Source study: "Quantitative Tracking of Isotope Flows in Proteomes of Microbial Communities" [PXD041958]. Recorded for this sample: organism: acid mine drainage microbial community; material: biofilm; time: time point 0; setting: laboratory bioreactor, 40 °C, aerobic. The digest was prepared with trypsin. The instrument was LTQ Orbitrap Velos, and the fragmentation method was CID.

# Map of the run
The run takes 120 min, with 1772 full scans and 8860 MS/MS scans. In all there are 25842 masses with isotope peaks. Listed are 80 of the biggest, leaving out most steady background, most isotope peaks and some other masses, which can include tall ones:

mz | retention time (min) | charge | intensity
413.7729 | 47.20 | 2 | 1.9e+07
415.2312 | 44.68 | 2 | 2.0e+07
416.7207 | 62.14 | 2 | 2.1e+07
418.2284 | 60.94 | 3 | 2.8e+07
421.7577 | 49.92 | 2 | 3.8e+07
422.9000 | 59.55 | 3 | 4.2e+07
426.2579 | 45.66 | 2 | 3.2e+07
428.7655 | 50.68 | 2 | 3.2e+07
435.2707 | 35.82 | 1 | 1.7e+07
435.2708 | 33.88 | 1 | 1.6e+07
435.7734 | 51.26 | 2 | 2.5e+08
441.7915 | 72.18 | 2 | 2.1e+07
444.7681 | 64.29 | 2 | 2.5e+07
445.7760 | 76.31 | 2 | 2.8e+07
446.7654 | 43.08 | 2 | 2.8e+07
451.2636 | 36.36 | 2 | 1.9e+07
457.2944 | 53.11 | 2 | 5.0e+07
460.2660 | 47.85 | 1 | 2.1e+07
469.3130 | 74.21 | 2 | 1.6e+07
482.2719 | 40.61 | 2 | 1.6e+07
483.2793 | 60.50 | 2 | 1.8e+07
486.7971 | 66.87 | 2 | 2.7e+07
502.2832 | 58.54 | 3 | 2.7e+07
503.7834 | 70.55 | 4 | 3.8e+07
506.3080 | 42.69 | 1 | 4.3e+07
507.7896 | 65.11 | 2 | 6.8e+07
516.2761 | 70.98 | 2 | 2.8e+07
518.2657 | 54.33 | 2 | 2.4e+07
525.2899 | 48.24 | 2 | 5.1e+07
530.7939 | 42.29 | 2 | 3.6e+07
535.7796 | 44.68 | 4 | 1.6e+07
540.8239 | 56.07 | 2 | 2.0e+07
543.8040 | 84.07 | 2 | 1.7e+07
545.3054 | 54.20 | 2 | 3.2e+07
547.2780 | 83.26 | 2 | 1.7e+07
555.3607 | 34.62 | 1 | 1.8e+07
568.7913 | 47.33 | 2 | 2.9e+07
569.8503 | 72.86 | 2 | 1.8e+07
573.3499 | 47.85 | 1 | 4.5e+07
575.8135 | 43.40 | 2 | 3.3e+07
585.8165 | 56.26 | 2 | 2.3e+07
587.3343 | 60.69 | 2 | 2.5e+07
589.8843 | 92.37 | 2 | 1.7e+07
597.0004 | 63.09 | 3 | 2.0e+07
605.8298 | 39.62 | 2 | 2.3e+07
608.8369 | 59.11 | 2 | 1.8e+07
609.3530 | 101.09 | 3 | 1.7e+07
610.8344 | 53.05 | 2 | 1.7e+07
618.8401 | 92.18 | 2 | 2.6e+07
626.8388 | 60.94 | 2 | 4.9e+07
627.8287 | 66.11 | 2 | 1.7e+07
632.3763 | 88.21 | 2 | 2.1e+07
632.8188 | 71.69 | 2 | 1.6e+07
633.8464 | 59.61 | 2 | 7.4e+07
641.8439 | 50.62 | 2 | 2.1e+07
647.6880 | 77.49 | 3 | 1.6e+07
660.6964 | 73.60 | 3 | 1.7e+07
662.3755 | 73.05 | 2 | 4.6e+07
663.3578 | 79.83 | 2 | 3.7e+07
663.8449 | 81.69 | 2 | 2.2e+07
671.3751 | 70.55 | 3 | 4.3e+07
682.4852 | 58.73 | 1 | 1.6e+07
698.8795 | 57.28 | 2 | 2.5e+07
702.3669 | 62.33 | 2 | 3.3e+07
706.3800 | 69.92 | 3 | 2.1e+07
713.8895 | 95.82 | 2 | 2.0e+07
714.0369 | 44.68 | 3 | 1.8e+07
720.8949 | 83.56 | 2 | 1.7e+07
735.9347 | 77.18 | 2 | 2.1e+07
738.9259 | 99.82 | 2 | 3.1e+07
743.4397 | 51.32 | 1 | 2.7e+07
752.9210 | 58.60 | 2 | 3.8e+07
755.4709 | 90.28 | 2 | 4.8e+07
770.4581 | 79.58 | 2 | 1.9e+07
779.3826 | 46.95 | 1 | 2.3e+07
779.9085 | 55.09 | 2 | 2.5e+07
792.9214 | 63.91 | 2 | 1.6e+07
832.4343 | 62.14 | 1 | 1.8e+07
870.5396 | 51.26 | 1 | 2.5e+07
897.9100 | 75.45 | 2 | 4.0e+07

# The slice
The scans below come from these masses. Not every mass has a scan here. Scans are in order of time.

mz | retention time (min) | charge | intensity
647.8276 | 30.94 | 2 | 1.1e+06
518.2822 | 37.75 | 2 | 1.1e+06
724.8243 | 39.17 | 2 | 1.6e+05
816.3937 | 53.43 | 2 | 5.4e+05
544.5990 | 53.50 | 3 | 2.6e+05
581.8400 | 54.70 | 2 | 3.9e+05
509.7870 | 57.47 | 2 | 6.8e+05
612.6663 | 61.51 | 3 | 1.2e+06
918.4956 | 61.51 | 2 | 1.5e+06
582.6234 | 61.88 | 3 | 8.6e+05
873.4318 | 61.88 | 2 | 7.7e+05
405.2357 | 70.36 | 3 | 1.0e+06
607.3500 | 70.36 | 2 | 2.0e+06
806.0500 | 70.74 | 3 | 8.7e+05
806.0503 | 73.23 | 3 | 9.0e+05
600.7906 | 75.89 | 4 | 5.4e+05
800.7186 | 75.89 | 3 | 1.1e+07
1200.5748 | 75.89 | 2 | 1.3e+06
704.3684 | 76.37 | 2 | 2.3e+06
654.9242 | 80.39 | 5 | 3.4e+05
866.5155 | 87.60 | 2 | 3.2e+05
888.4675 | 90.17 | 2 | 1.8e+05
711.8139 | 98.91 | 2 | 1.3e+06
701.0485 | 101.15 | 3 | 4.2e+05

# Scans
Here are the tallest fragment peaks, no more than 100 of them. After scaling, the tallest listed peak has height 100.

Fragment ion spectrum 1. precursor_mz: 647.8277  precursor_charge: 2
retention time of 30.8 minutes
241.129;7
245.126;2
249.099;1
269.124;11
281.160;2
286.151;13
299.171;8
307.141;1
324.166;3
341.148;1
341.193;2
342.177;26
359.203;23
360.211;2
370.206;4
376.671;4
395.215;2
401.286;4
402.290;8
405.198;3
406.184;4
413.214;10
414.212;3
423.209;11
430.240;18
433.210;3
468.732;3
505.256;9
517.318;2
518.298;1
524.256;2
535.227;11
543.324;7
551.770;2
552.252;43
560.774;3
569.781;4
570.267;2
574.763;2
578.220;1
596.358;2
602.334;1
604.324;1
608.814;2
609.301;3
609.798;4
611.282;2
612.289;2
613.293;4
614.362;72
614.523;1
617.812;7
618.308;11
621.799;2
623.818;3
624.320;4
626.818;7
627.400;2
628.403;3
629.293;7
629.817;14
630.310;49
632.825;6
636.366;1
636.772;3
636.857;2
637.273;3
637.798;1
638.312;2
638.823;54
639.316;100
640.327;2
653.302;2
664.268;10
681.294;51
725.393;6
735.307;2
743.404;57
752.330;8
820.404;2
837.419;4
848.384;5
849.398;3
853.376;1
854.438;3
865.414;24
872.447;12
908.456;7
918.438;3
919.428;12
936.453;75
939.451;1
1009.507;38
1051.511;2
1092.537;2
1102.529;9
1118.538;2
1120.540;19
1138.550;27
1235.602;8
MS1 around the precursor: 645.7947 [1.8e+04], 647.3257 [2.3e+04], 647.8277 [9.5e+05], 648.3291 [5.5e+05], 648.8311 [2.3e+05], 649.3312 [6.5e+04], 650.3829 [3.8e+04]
Annotated peaks: y3 359.203, y4 430.240, y5 543.324, y6 614.362, y7 743.404, y8 872.447, y9 1009.507, y9^2 505.256, y10 1138.550, y10^2 569.781, b2 286.151, b3 423.209, b4 552.252, b5 681.294, b5^2 341.148, b6 752.330, b6^2 376.671, b7 865.414, b7^2 433.210, b8 936.453, b8^2 468.732, b10 1120.540, b10^2 560.774, y2-NH3 245.126, y3-H2O 341.193, y3-NH3 342.177, y4-NH3 413.214, y6-NH3^2 299.171, y7-H2O 725.393, y8-H2O 854.438, b2-NH3 269.124, b3-H2O 405.198, b3-NH3 406.184, b4-NH3 535.227, b5-NH3 664.268, b6-NH3 735.307, b7-NH3 848.384, b8-H2O 918.438, b8-NH3 919.428, b10-H2O 1102.529, b10-H2O^2 551.770, a3 395.215, a4 524.256, a5 653.302, a7 837.419, a8 908.456, a10 1092.537, p-H2O^2 638.823, p-NH3^2 639.316
Best match: RQ[Deamidated]HEEALAPSR (almost certain)

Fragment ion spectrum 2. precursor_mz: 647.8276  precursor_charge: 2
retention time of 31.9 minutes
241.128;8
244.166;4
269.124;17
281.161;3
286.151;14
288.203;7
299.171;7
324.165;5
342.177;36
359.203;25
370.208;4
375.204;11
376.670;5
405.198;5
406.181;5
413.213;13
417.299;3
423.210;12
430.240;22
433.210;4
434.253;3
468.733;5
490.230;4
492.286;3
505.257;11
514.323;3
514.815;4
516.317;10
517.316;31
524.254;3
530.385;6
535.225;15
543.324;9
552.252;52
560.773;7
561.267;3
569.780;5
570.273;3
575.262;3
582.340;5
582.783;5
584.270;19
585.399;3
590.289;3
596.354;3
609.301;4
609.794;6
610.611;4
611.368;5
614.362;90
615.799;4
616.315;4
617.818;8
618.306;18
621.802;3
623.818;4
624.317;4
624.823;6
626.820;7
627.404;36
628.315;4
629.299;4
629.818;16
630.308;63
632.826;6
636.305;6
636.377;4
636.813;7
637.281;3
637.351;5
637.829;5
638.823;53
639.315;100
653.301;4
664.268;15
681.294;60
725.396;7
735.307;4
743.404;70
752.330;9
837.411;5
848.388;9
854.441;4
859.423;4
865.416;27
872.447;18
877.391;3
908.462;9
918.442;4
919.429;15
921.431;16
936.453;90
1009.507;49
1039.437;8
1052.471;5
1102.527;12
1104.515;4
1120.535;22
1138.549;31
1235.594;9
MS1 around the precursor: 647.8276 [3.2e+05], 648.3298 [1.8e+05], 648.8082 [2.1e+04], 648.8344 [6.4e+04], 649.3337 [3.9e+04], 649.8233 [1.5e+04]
The same precursor as scan 1. Shared peaks include that scan's y5, y6, y7, y8, y9, y9^2, y10 and y10^2.
Annotated peaks: y3 359.203, y4 430.240, y5 543.324, y6 614.362, y7 743.404, y8 872.447, y9 1009.507, y9^2 505.257, y10 1138.549, y10^2 569.780, b2 286.151, b3 423.210, b4 552.252, b5 681.294, b6 752.330, b6^2 376.670, b7 865.416, b7^2 433.210, b8 936.453, b8^2 468.733, b10 1120.535, b10^2 560.773, y3-NH3 342.177, y4-NH3 413.213, y6-H2O 596.354, y6-NH3^2 299.171, y7-H2O 725.396, y8-H2O 854.441, y10-NH3^2 561.267, b2-NH3 269.124, b3-H2O 405.198, b3-NH3 406.181, b4-NH3 535.225, b5-NH3 664.268, b6-NH3 735.307, b7-NH3 848.388, b8-H2O 918.442, b8-NH3 919.429, b10-H2O 1102.527, a4 524.254, a5 653.301, a8 908.462, p-H2O^2 638.823, p-NH3^2 639.315
Best match: RQ[Deamidated]HEEALAPSR (almost certain)

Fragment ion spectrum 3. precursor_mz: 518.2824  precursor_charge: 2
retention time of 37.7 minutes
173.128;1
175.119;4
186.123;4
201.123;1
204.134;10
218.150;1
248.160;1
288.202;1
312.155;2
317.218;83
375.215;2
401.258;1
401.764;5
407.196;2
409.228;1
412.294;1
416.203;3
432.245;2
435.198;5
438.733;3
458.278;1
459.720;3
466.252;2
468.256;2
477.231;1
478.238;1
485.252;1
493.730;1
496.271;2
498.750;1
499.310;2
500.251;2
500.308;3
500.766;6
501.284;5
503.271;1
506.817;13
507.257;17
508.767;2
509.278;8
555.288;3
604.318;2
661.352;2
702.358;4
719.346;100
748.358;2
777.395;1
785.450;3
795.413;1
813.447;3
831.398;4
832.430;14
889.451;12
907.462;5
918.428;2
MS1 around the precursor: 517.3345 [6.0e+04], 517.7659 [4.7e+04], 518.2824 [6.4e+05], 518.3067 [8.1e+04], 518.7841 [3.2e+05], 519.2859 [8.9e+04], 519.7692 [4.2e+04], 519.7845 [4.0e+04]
Annotated peaks: y2 204.134, y3 317.218, y4 432.245, y6 661.352, y7^2 409.228, b3 375.215, b4 503.271, b5 604.318, b6 719.346, b7 832.430, b8 889.451, y2-H2O 186.123, p-H2O^2 509.278
Best match: AFRQTDLGK (almost certain)

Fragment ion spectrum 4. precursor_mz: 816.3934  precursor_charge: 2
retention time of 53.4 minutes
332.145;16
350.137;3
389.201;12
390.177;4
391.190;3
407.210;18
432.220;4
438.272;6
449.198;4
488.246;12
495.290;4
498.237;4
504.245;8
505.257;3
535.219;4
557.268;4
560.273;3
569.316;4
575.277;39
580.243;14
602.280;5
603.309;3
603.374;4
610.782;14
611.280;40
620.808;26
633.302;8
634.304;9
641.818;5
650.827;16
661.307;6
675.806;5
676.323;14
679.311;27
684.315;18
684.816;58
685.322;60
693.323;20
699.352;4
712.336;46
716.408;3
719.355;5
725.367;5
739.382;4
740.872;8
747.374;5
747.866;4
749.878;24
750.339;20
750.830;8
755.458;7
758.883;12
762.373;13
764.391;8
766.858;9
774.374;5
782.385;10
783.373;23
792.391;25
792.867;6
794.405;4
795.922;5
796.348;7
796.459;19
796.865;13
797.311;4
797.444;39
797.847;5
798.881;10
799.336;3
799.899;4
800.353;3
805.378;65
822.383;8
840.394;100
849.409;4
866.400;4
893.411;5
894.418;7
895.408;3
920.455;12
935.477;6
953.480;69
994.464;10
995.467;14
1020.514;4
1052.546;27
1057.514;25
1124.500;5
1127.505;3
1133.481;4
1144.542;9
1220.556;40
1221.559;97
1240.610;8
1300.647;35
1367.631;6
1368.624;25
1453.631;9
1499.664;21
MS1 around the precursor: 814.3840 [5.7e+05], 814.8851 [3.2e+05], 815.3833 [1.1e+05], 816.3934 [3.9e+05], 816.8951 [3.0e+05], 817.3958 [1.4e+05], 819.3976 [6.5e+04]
Annotated peaks: y3 332.145, y4 488.246, y5 575.277, y6 712.336, y7 783.373, y8 840.394, y9 953.480, y10 1052.546, y12 1240.610, y12^2 620.808, y13^2 685.322, y14^2 766.858, b4 449.198, b5 580.243, b6 679.311, b7 792.391, b8 849.409, b9 920.455, b10 1057.514, b11 1144.542, b12 1300.647, b12^2 650.827, b13^2 699.352, b14^2 749.878, y5-H2O 557.268, y8-H2O 822.383, y9-H2O 935.477, y13-H2O^2 676.323, b12-H2O^2 641.818, b14-H2O^2 740.872, internal YEG 350.137
Best match: VYEGMVIGAHSRPTD (almost certain)

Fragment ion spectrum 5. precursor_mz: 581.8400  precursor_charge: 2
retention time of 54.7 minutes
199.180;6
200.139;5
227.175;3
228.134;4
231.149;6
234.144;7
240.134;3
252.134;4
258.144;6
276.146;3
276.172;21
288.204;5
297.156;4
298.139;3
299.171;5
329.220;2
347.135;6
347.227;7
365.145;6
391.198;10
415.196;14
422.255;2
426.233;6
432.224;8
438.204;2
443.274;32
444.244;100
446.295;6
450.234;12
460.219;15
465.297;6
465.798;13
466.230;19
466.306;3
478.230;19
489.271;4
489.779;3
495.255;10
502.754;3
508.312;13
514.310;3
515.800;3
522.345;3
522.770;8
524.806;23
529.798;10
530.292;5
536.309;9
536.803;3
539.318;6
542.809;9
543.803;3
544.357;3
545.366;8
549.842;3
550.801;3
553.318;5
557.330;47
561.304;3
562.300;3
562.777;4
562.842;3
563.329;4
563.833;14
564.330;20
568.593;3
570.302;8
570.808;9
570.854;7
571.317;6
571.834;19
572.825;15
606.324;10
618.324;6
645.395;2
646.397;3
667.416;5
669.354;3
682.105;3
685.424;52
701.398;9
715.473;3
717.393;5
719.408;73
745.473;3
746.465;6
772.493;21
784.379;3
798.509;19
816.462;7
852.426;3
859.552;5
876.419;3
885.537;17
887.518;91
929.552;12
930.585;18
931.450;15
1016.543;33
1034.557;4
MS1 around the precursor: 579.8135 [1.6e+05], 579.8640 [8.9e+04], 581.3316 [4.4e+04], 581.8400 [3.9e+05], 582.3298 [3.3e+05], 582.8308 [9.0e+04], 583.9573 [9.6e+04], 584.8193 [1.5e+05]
Annotated peaks: y2 234.144, y3 347.227, y4 446.295, y5 545.366, y7 715.473, y8 772.493, y9 887.518, y10^2 508.312, b2 276.172, b3 391.198, b6 618.324, b7 717.393, b8 816.462, b9 929.552, y3-H2O 329.220
Best match: FKDGGIVVISK (highly likely)

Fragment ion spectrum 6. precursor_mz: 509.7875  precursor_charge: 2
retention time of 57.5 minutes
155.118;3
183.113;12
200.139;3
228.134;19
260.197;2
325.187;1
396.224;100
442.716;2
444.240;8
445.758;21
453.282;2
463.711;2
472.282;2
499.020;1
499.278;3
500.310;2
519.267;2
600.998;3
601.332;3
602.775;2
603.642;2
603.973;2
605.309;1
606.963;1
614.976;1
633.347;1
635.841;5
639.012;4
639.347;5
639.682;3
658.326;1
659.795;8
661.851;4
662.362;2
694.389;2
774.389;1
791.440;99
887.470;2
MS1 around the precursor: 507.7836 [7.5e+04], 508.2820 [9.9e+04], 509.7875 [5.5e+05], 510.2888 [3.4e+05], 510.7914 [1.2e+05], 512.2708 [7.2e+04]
Annotated peaks: y5 500.310, y7 694.389, y8 791.440, y8^2 396.224, y9^2 445.758, b3 228.134, b4 325.187, b6 519.267, b9 774.389, b10 887.470, b10^2 444.240, a3 200.139
Best match: GAVPGHPGTIL (almost certain)

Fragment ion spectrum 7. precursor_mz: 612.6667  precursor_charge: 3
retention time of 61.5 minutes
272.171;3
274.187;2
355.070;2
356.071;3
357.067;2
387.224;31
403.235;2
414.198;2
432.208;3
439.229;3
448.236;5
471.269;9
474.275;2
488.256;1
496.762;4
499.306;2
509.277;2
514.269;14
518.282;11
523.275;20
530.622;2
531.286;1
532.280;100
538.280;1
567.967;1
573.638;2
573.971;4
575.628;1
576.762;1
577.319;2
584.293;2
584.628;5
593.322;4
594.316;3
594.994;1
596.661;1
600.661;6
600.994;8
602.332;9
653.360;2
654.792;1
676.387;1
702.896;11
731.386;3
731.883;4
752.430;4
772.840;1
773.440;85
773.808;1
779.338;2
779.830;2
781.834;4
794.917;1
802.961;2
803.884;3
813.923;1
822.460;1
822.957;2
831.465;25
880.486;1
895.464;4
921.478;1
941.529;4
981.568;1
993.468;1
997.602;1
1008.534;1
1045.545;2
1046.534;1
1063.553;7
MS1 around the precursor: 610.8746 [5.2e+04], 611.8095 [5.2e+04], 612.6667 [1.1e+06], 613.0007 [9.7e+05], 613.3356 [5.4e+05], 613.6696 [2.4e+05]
Annotated peaks: y5 577.319, y6 676.387, y7 773.440, y7^2 387.224, y9 941.529, y9^2 471.269, y12^2 653.360, y13^2 702.896, y14^2 752.430, y15^2 802.961, y16^2 831.465, b5 432.208, b9 895.464, b9^2 448.236, b10^2 496.762, b11 1063.553, b11^2 532.280, b16^2 794.917, y16-H2O^2 822.460, y16-NH3^2 822.957, b5-H2O 414.198, b9-H2O^2 439.229, b11-H2O 1045.545, b11-NH3 1046.534, b11-H2O^2 523.275
Best match: SSGTVVHLNPAPVSLETK (almost certain)

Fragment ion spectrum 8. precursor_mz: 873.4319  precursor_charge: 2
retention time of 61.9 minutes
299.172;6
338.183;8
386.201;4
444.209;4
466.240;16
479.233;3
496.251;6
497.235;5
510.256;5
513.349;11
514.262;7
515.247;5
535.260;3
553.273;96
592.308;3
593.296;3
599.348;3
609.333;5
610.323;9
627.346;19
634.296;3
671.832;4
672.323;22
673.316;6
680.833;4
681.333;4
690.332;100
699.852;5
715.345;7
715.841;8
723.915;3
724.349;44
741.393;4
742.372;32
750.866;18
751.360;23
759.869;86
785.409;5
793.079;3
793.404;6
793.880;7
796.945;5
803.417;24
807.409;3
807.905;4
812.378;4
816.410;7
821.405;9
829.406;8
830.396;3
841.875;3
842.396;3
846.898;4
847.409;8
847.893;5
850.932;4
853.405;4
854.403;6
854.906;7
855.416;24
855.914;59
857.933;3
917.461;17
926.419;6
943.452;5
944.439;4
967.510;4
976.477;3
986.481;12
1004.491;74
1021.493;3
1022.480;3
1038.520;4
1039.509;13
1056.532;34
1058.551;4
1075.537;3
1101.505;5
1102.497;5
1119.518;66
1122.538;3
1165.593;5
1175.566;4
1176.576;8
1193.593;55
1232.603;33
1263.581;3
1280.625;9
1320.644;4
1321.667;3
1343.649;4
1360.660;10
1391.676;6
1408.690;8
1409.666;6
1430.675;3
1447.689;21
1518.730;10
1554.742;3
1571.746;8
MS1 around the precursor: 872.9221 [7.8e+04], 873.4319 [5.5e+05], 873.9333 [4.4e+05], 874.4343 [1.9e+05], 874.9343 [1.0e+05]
Annotated peaks: y2 338.183, y3 466.240, y4 553.273, y5 690.332, y6 803.417, y7 917.461, y8 1004.491, y9 1119.518, y10 1232.603, y11 1360.660, y11^2 680.833, y12 1447.689, y12^2 724.349, y13 1518.730, y13^2 759.869, y14^2 816.410, b3 299.172, b4 386.201, b5 514.262, b6 627.346, b7 742.372, b8 829.406, b9 943.452, b10 1056.532, b11 1193.593, b12 1280.625, b13 1408.690, b14 1571.746, y4-H2O 535.260, y5-H2O 672.323, y6-H2O 785.409, y8-H2O 986.481, y9-H2O 1101.505, y9-NH3 1102.497, y11-H2O^2 671.832, y12-NH3 1430.675, y12-H2O^2 715.345, y12-NH3^2 715.841, y13-H2O^2 750.866, y13-NH3^2 751.360, y14-H2O^2 807.409, y14-NH3^2 807.905, b5-H2O 496.251, b5-NH3 497.235, b6-H2O 609.333, b6-NH3 610.323, b8-NH3 812.378, b9-NH3 926.419, b10-H2O 1038.520, b10-NH3 1039.509, a6 599.348, a11 1165.593, internal SQLD 444.209, y11^2 13C 681.333
Best match: NIASQLDSNIHSQYR (almost certain)

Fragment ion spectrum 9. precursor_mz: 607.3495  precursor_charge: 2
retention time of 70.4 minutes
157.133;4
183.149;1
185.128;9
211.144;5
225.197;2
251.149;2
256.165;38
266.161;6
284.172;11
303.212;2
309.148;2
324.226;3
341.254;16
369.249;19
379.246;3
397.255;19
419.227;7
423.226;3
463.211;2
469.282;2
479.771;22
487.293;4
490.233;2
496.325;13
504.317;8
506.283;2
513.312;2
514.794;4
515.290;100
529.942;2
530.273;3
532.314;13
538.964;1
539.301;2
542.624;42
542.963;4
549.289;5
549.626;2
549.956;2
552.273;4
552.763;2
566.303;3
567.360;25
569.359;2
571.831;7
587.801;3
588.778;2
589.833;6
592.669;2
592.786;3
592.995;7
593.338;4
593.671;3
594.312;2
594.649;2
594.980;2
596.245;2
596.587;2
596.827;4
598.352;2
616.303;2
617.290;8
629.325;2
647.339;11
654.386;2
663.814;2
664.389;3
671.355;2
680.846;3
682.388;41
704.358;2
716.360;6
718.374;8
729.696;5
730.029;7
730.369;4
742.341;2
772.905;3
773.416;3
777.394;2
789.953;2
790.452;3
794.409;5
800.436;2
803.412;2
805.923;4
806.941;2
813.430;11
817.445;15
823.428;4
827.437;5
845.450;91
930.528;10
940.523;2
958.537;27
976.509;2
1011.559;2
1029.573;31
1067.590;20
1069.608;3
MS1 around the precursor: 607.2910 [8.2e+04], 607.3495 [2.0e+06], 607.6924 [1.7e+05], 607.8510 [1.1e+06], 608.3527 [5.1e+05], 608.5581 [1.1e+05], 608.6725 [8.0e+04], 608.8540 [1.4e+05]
Annotated peaks: y2 284.172, y3 397.255, y4 496.325, y5 567.360, y6 682.388, y7 845.450, y7^2 423.226, y8 958.537, y8^2 479.771, y9 1029.573, y9^2 515.290, y10^2 571.831, b2 185.128, b3 256.165, b4 369.249, b5 532.314, b6 647.339, b7 718.374, b8 817.445, b9 930.528, b10 1067.590, y2-H2O 266.161, y3-H2O 379.246, y7-H2O 827.437, y8-H2O 940.523, y9-H2O 1011.559, y9-H2O^2 506.283, b6-H2O 629.325, a2 157.133, a4 341.254, a5 504.317, internal IH 251.149
Best match: ALALYDAVIHK (almost certain)

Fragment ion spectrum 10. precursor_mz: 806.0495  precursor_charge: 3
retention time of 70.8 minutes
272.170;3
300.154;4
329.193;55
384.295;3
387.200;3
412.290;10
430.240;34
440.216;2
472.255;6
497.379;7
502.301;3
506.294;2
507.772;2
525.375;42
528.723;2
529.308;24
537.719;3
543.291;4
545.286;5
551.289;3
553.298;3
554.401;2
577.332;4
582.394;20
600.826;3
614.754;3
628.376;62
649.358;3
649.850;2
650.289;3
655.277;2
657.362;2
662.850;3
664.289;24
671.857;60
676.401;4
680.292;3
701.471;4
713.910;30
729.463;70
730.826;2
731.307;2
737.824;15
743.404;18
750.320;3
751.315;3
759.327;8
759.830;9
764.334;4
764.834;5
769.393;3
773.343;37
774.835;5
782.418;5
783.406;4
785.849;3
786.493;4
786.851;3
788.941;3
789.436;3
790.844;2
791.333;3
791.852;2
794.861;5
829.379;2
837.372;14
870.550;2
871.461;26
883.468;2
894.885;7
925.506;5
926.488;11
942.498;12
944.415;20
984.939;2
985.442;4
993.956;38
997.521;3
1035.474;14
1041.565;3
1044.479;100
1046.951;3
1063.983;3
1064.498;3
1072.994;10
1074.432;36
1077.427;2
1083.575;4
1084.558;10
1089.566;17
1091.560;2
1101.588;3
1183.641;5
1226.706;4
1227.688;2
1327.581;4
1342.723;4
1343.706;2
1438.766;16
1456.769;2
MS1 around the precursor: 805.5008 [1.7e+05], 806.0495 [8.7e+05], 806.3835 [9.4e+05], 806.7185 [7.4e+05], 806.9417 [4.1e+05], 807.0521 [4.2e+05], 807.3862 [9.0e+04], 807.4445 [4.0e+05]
Annotated peaks: y2 272.170, y3 329.193, y4 430.240, y5 529.308, y6 628.376, y7 743.404, y9 871.461, y10 942.498, y11 1089.566, y11^2 545.286, y14^2 671.857, b10 1074.432, b10^2 537.719, b12^2 614.754, b13 1327.581, b13^2 664.289, b14^2 737.824, b15^2 773.343, b17^2 837.372, b18^2 894.885, b19^2 944.415, b20^2 993.956, b21^2 1044.479, b22^2 1072.994, y8-H2O 782.418, y14-H2O^2 662.850, b15-H2O^2 764.334, b15-NH3^2 764.834, b20-NH3^2 985.442, b21-H2O^2 1035.474, b22-H2O^2 1063.983, internal PGVFA 472.255, internal PGVFAA 543.291
Best match: ANMHTM[Oxidation]DTGVPGVFAAGDVVTGPR (more likely than not); else ANM[Oxidation]HTMDTGVPGVFAAGDVVTGPR (less likely)
The peaks do not settle the modification site.

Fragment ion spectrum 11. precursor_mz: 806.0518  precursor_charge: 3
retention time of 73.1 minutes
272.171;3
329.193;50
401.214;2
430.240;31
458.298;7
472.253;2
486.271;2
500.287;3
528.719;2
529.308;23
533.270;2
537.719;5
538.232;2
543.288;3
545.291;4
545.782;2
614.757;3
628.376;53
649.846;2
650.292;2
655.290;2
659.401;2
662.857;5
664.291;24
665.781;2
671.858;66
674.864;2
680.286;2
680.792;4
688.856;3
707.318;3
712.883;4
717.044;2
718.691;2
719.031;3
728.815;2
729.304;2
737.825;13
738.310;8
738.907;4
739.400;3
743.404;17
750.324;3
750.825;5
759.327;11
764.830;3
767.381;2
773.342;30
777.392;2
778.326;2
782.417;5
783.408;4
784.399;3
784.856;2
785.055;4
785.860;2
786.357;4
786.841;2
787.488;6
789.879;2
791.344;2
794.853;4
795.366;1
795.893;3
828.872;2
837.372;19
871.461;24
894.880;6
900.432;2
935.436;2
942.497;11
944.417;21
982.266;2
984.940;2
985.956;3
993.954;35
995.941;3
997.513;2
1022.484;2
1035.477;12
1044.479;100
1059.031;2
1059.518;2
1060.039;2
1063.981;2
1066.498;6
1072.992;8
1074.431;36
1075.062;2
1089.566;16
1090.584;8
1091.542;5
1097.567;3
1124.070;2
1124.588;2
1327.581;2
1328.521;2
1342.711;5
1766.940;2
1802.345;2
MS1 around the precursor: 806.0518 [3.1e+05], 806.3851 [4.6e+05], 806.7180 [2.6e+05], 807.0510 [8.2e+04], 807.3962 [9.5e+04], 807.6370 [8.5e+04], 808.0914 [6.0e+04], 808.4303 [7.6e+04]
Annotated peaks: y2 272.171, y3 329.193, y4 430.240, y5 529.308, y6 628.376, y7 743.404, y9 871.461, y10 942.497, y11 1089.566, y11^2 545.291, y14 1342.711, y14^2 671.858, b10 1074.431, b10^2 537.719, b12^2 614.757, b13 1327.581, b13^2 664.291, b14^2 737.825, b15^2 773.342, b17^2 837.372, b18^2 894.880, b19^2 944.417, b20^2 993.954, b21^2 1044.479, b22^2 1072.992, y8-H2O 782.417, y14-H2O^2 662.857, y15-NH3^2 712.883, b10-H2O^2 528.719, b13-H2O^2 655.290, b14-H2O^2 728.815, b14-NH3^2 729.304, b15-NH3^2 764.830, b20-H2O^2 984.940, b21-H2O^2 1035.477, b22-H2O^2 1063.981, internal PGVF 401.214, internal PGVFA 472.253, internal PGVFAA 543.288
Best match: ANMHTM[Oxidation]DTGVPGVFAAGDVVTGPR (about even); else ANM[Oxidation]HTMDTGVPGVFAAGDVVTGPR (less likely)
The peaks do not settle the modification site.

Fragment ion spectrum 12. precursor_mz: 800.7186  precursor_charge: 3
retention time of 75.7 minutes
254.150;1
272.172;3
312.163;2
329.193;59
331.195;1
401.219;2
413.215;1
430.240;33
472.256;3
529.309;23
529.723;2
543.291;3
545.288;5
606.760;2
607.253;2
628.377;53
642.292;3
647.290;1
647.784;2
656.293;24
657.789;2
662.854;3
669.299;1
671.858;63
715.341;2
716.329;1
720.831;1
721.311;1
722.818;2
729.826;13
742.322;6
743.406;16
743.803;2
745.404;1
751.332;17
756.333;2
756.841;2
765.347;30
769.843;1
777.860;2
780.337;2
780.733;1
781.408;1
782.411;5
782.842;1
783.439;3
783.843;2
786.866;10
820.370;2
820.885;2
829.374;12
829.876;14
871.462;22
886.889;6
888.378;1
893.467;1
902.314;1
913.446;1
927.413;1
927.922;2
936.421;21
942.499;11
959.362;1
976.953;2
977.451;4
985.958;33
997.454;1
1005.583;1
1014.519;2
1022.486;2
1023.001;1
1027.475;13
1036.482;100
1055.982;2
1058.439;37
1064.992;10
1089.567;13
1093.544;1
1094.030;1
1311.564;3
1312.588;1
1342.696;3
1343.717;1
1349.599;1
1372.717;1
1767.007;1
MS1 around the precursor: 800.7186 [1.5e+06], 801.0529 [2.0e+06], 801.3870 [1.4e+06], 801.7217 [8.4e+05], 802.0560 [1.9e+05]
Annotated peaks: y2 272.172, y3 329.193, y4 430.240, y5 529.309, y6 628.377, y7 743.406, y9 871.462, y10 942.499, y11 1089.567, y11^2 545.288, y14^2 671.858, b9 959.362, b10 1058.439, b10^2 529.723, b12^2 606.760, b13^2 656.293, b14^2 729.826, b15^2 765.347, b17^2 829.374, b18^2 886.889, b19^2 936.421, b20^2 985.958, b21^2 1036.482, b22^2 1064.992, y3-NH3 312.163, y4-NH3 413.215, y8-H2O 782.411, y14-H2O^2 662.854, b13-H2O^2 647.290, b13-NH3^2 647.784, b14-NH3^2 721.311, b17-H2O^2 820.370, b19-H2O^2 927.413, b20-H2O^2 976.953, b20-NH3^2 977.451, b21-H2O^2 1027.475, b22-H2O^2 1055.982, internal GVP 254.150, internal PGVF 401.219, internal PGVFA 472.256, internal PGVFAA 543.291, b17^2 13C 829.876, b19-H2O^2 13C 927.922
Best match: ANMHTMDTGVPGVFAAGDVVTGPR (almost certain)

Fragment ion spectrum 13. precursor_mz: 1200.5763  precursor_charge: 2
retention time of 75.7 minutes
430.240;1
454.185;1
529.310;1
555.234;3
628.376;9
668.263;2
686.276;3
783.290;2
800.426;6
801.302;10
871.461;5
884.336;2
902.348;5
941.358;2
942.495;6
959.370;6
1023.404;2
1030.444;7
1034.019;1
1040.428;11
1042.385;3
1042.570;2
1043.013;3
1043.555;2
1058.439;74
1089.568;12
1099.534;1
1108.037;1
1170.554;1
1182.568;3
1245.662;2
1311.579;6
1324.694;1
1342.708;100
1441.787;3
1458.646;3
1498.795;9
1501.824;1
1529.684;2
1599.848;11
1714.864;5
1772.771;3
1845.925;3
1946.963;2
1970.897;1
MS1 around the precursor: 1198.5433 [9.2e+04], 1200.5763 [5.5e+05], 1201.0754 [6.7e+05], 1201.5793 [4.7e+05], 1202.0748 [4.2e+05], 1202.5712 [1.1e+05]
The same neutral mass as scan 12, at another charge and at about the same time. The peaks in common include that scan's b9, b10, y4, y5, y6, y9, y10 and y11.
Annotated peaks: y4 430.240, y5 529.310, y6 628.376, y8 800.426, y9 871.461, y10 942.495, y11 1089.568, y13 1245.662, y14 1342.708, y15 1441.787, y16 1498.795, y17 1599.848, y18 1714.864, y19 1845.925, y20 1946.963, y22^2 1108.037, b4 454.185, b5 555.234, b6 686.276, b7 801.302, b8 902.348, b9 959.370, b10 1058.439, b13 1311.579, b14 1458.646, b15 1529.684, b18 1772.771, b20 1970.897, y14-H2O 1324.694, b6-H2O 668.263, b7-H2O 783.290, b8-H2O 884.336, b9-H2O 941.358, b10-H2O 1040.428, a10 1030.444
Best match: ANMHTMDTGVPGVFAAGDVVTGPR (almost certain)

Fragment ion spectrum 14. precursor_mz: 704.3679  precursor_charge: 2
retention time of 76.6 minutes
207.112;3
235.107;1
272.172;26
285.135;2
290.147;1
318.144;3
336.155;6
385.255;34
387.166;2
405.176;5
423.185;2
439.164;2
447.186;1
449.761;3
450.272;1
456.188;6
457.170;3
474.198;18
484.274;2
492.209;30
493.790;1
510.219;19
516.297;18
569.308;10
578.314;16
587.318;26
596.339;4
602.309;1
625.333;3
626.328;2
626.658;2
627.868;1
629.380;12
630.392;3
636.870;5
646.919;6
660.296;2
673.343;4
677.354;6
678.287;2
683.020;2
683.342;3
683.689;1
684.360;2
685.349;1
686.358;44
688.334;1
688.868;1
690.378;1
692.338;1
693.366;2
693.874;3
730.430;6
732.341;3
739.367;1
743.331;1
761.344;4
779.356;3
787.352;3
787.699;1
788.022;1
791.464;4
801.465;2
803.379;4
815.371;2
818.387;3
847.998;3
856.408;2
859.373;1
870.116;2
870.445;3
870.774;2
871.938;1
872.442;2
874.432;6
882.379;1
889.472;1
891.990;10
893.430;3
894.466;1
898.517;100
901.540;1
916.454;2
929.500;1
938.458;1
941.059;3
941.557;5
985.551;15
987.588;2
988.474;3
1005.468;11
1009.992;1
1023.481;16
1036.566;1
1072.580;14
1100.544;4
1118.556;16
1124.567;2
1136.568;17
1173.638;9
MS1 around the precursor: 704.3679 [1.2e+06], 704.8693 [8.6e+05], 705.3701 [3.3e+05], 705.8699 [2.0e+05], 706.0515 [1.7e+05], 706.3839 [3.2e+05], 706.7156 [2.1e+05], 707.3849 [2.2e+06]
Annotated peaks: y2 272.172, y3 385.255, y4 516.297, y5 629.380, y6 730.430, y7 801.465, y8 898.517, y8^2 449.761, y9 985.551, y10 1072.580, y11 1173.638, y11^2 587.318, b2 235.107, b3 336.155, b4 423.185, b5 510.219, b8 779.356, b10 1023.481, b11 1136.568, y9-H2O^2 484.274, y11-H2O^2 578.314, b3-H2O 318.144, b4-H2O 405.176, b5-H2O 492.209, b7-H2O 660.296, b8-H2O 761.344, b9-H2O 874.432, b10-H2O 1005.468, b11-H2O 1118.556, a2 207.112
Best match: SFTSSPATLMLPR (almost certain)

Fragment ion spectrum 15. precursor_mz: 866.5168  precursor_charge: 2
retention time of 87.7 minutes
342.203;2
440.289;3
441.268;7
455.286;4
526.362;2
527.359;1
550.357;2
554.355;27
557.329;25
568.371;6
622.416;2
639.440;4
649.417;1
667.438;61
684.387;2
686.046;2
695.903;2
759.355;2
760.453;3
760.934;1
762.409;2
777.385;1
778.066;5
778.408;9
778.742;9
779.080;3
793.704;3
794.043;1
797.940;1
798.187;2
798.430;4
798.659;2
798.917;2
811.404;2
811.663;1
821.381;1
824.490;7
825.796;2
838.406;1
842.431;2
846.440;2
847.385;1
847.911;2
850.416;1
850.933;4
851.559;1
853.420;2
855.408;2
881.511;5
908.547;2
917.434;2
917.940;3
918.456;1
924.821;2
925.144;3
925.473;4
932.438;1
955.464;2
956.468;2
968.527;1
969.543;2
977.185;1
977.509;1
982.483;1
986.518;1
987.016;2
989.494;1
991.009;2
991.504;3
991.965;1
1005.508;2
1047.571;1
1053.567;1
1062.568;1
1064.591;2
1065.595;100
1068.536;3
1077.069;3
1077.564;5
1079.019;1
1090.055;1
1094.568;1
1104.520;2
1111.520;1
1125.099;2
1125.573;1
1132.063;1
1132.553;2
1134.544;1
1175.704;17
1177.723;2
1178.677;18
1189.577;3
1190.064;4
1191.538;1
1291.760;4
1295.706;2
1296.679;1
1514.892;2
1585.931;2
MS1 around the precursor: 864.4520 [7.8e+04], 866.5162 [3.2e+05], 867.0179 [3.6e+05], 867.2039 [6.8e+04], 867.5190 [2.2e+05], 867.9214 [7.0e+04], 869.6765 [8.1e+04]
Annotated peaks: y5 557.329, y8 824.490, y9 881.511, y11 1065.595, y12 1178.677, y13 1291.760, b3 342.203, b4 441.268, b5 554.355, b6 667.438, b9 908.547, b12 1175.704, b15 1514.892, b16 1585.931, y11-H2O 1047.571, a5 526.362, internal EVIL 455.286
Best match: IVEVILPSGPGLPELAK (almost certain)

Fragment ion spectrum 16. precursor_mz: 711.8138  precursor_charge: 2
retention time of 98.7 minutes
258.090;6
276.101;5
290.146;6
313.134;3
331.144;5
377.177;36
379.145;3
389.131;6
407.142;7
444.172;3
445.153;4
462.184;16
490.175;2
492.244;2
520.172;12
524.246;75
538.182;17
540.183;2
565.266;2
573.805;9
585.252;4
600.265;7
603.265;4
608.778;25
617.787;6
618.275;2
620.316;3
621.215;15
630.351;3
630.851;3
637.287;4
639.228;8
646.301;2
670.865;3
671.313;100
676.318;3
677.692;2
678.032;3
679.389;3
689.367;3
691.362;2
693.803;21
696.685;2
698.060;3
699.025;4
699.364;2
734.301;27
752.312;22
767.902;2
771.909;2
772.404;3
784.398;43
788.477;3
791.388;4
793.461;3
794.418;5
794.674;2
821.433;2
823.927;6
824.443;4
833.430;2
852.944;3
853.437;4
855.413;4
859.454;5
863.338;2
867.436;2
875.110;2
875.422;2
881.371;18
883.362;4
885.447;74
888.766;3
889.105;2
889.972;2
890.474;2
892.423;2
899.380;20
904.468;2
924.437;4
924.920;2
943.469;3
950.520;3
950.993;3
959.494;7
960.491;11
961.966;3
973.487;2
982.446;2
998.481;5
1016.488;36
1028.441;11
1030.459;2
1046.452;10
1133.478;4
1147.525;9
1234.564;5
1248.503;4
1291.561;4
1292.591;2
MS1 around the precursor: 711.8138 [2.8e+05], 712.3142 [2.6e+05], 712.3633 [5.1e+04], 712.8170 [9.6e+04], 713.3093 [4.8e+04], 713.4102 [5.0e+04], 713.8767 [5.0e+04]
Annotated peaks: y2 290.146, y3 377.177, y4 524.246, y5 671.313, y6 784.398, y7 885.447, y8 1016.488, y9 1147.525, y10 1234.564, y10^2 617.787, y11^2 646.301, b3 276.101, b4 407.142, b5 538.182, b6 639.228, b7 752.312, b8 899.380, b9 1046.452, b10 1133.478, b11 1248.503, y7-H2O 867.436, y8-H2O 998.481, y9-H2O^2 565.266, y10-H2O^2 608.778, y11-H2O^2 637.287, b3-H2O 258.090, b4-H2O 389.131, b5-H2O 520.172, b6-H2O 621.215, b7-H2O 734.301, b8-H2O 881.371, b9-H2O 1028.441, a4 379.145
Best match: MGSMMTLFFSDR (almost certain)

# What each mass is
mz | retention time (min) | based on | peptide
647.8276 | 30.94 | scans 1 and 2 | RQ[Deamidated]HEEALAPSR
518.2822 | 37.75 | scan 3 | AFRQTDLGK
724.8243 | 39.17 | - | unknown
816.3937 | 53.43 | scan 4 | VYEGMVIGAHSRPTD
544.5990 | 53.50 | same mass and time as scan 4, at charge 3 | VYEGMVIGAHSRPTD
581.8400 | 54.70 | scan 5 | FKDGGIVVISK
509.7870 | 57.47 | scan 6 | GAVPGHPGTIL
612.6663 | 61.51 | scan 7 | SSGTVVHLNPAPVSLETK
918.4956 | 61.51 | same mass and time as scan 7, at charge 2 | SSGTVVHLNPAPVSLETK
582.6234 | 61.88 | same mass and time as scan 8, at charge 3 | NIASQLDSNIHSQYR
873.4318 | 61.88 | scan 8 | NIASQLDSNIHSQYR
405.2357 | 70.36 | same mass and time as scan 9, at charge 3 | ALALYDAVIHK
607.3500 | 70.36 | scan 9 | ALALYDAVIHK
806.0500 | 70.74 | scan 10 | ANMHTM[Oxidation]DTGVPGVFAAGDVVTGPR (site uncertain)
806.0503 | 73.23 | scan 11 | ANMHTM[Oxidation]DTGVPGVFAAGDVVTGPR (site uncertain)
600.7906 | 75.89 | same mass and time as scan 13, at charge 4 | ANMHTMDTGVPGVFAAGDVVTGPR
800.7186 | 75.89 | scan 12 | ANMHTMDTGVPGVFAAGDVVTGPR
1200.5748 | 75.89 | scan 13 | ANMHTMDTGVPGVFAAGDVVTGPR
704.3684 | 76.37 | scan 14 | SFTSSPATLMLPR
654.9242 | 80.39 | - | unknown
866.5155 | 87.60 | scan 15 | IVEVILPSGPGLPELAK
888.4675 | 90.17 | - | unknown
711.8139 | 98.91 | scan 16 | MGSMMTLFFSDR
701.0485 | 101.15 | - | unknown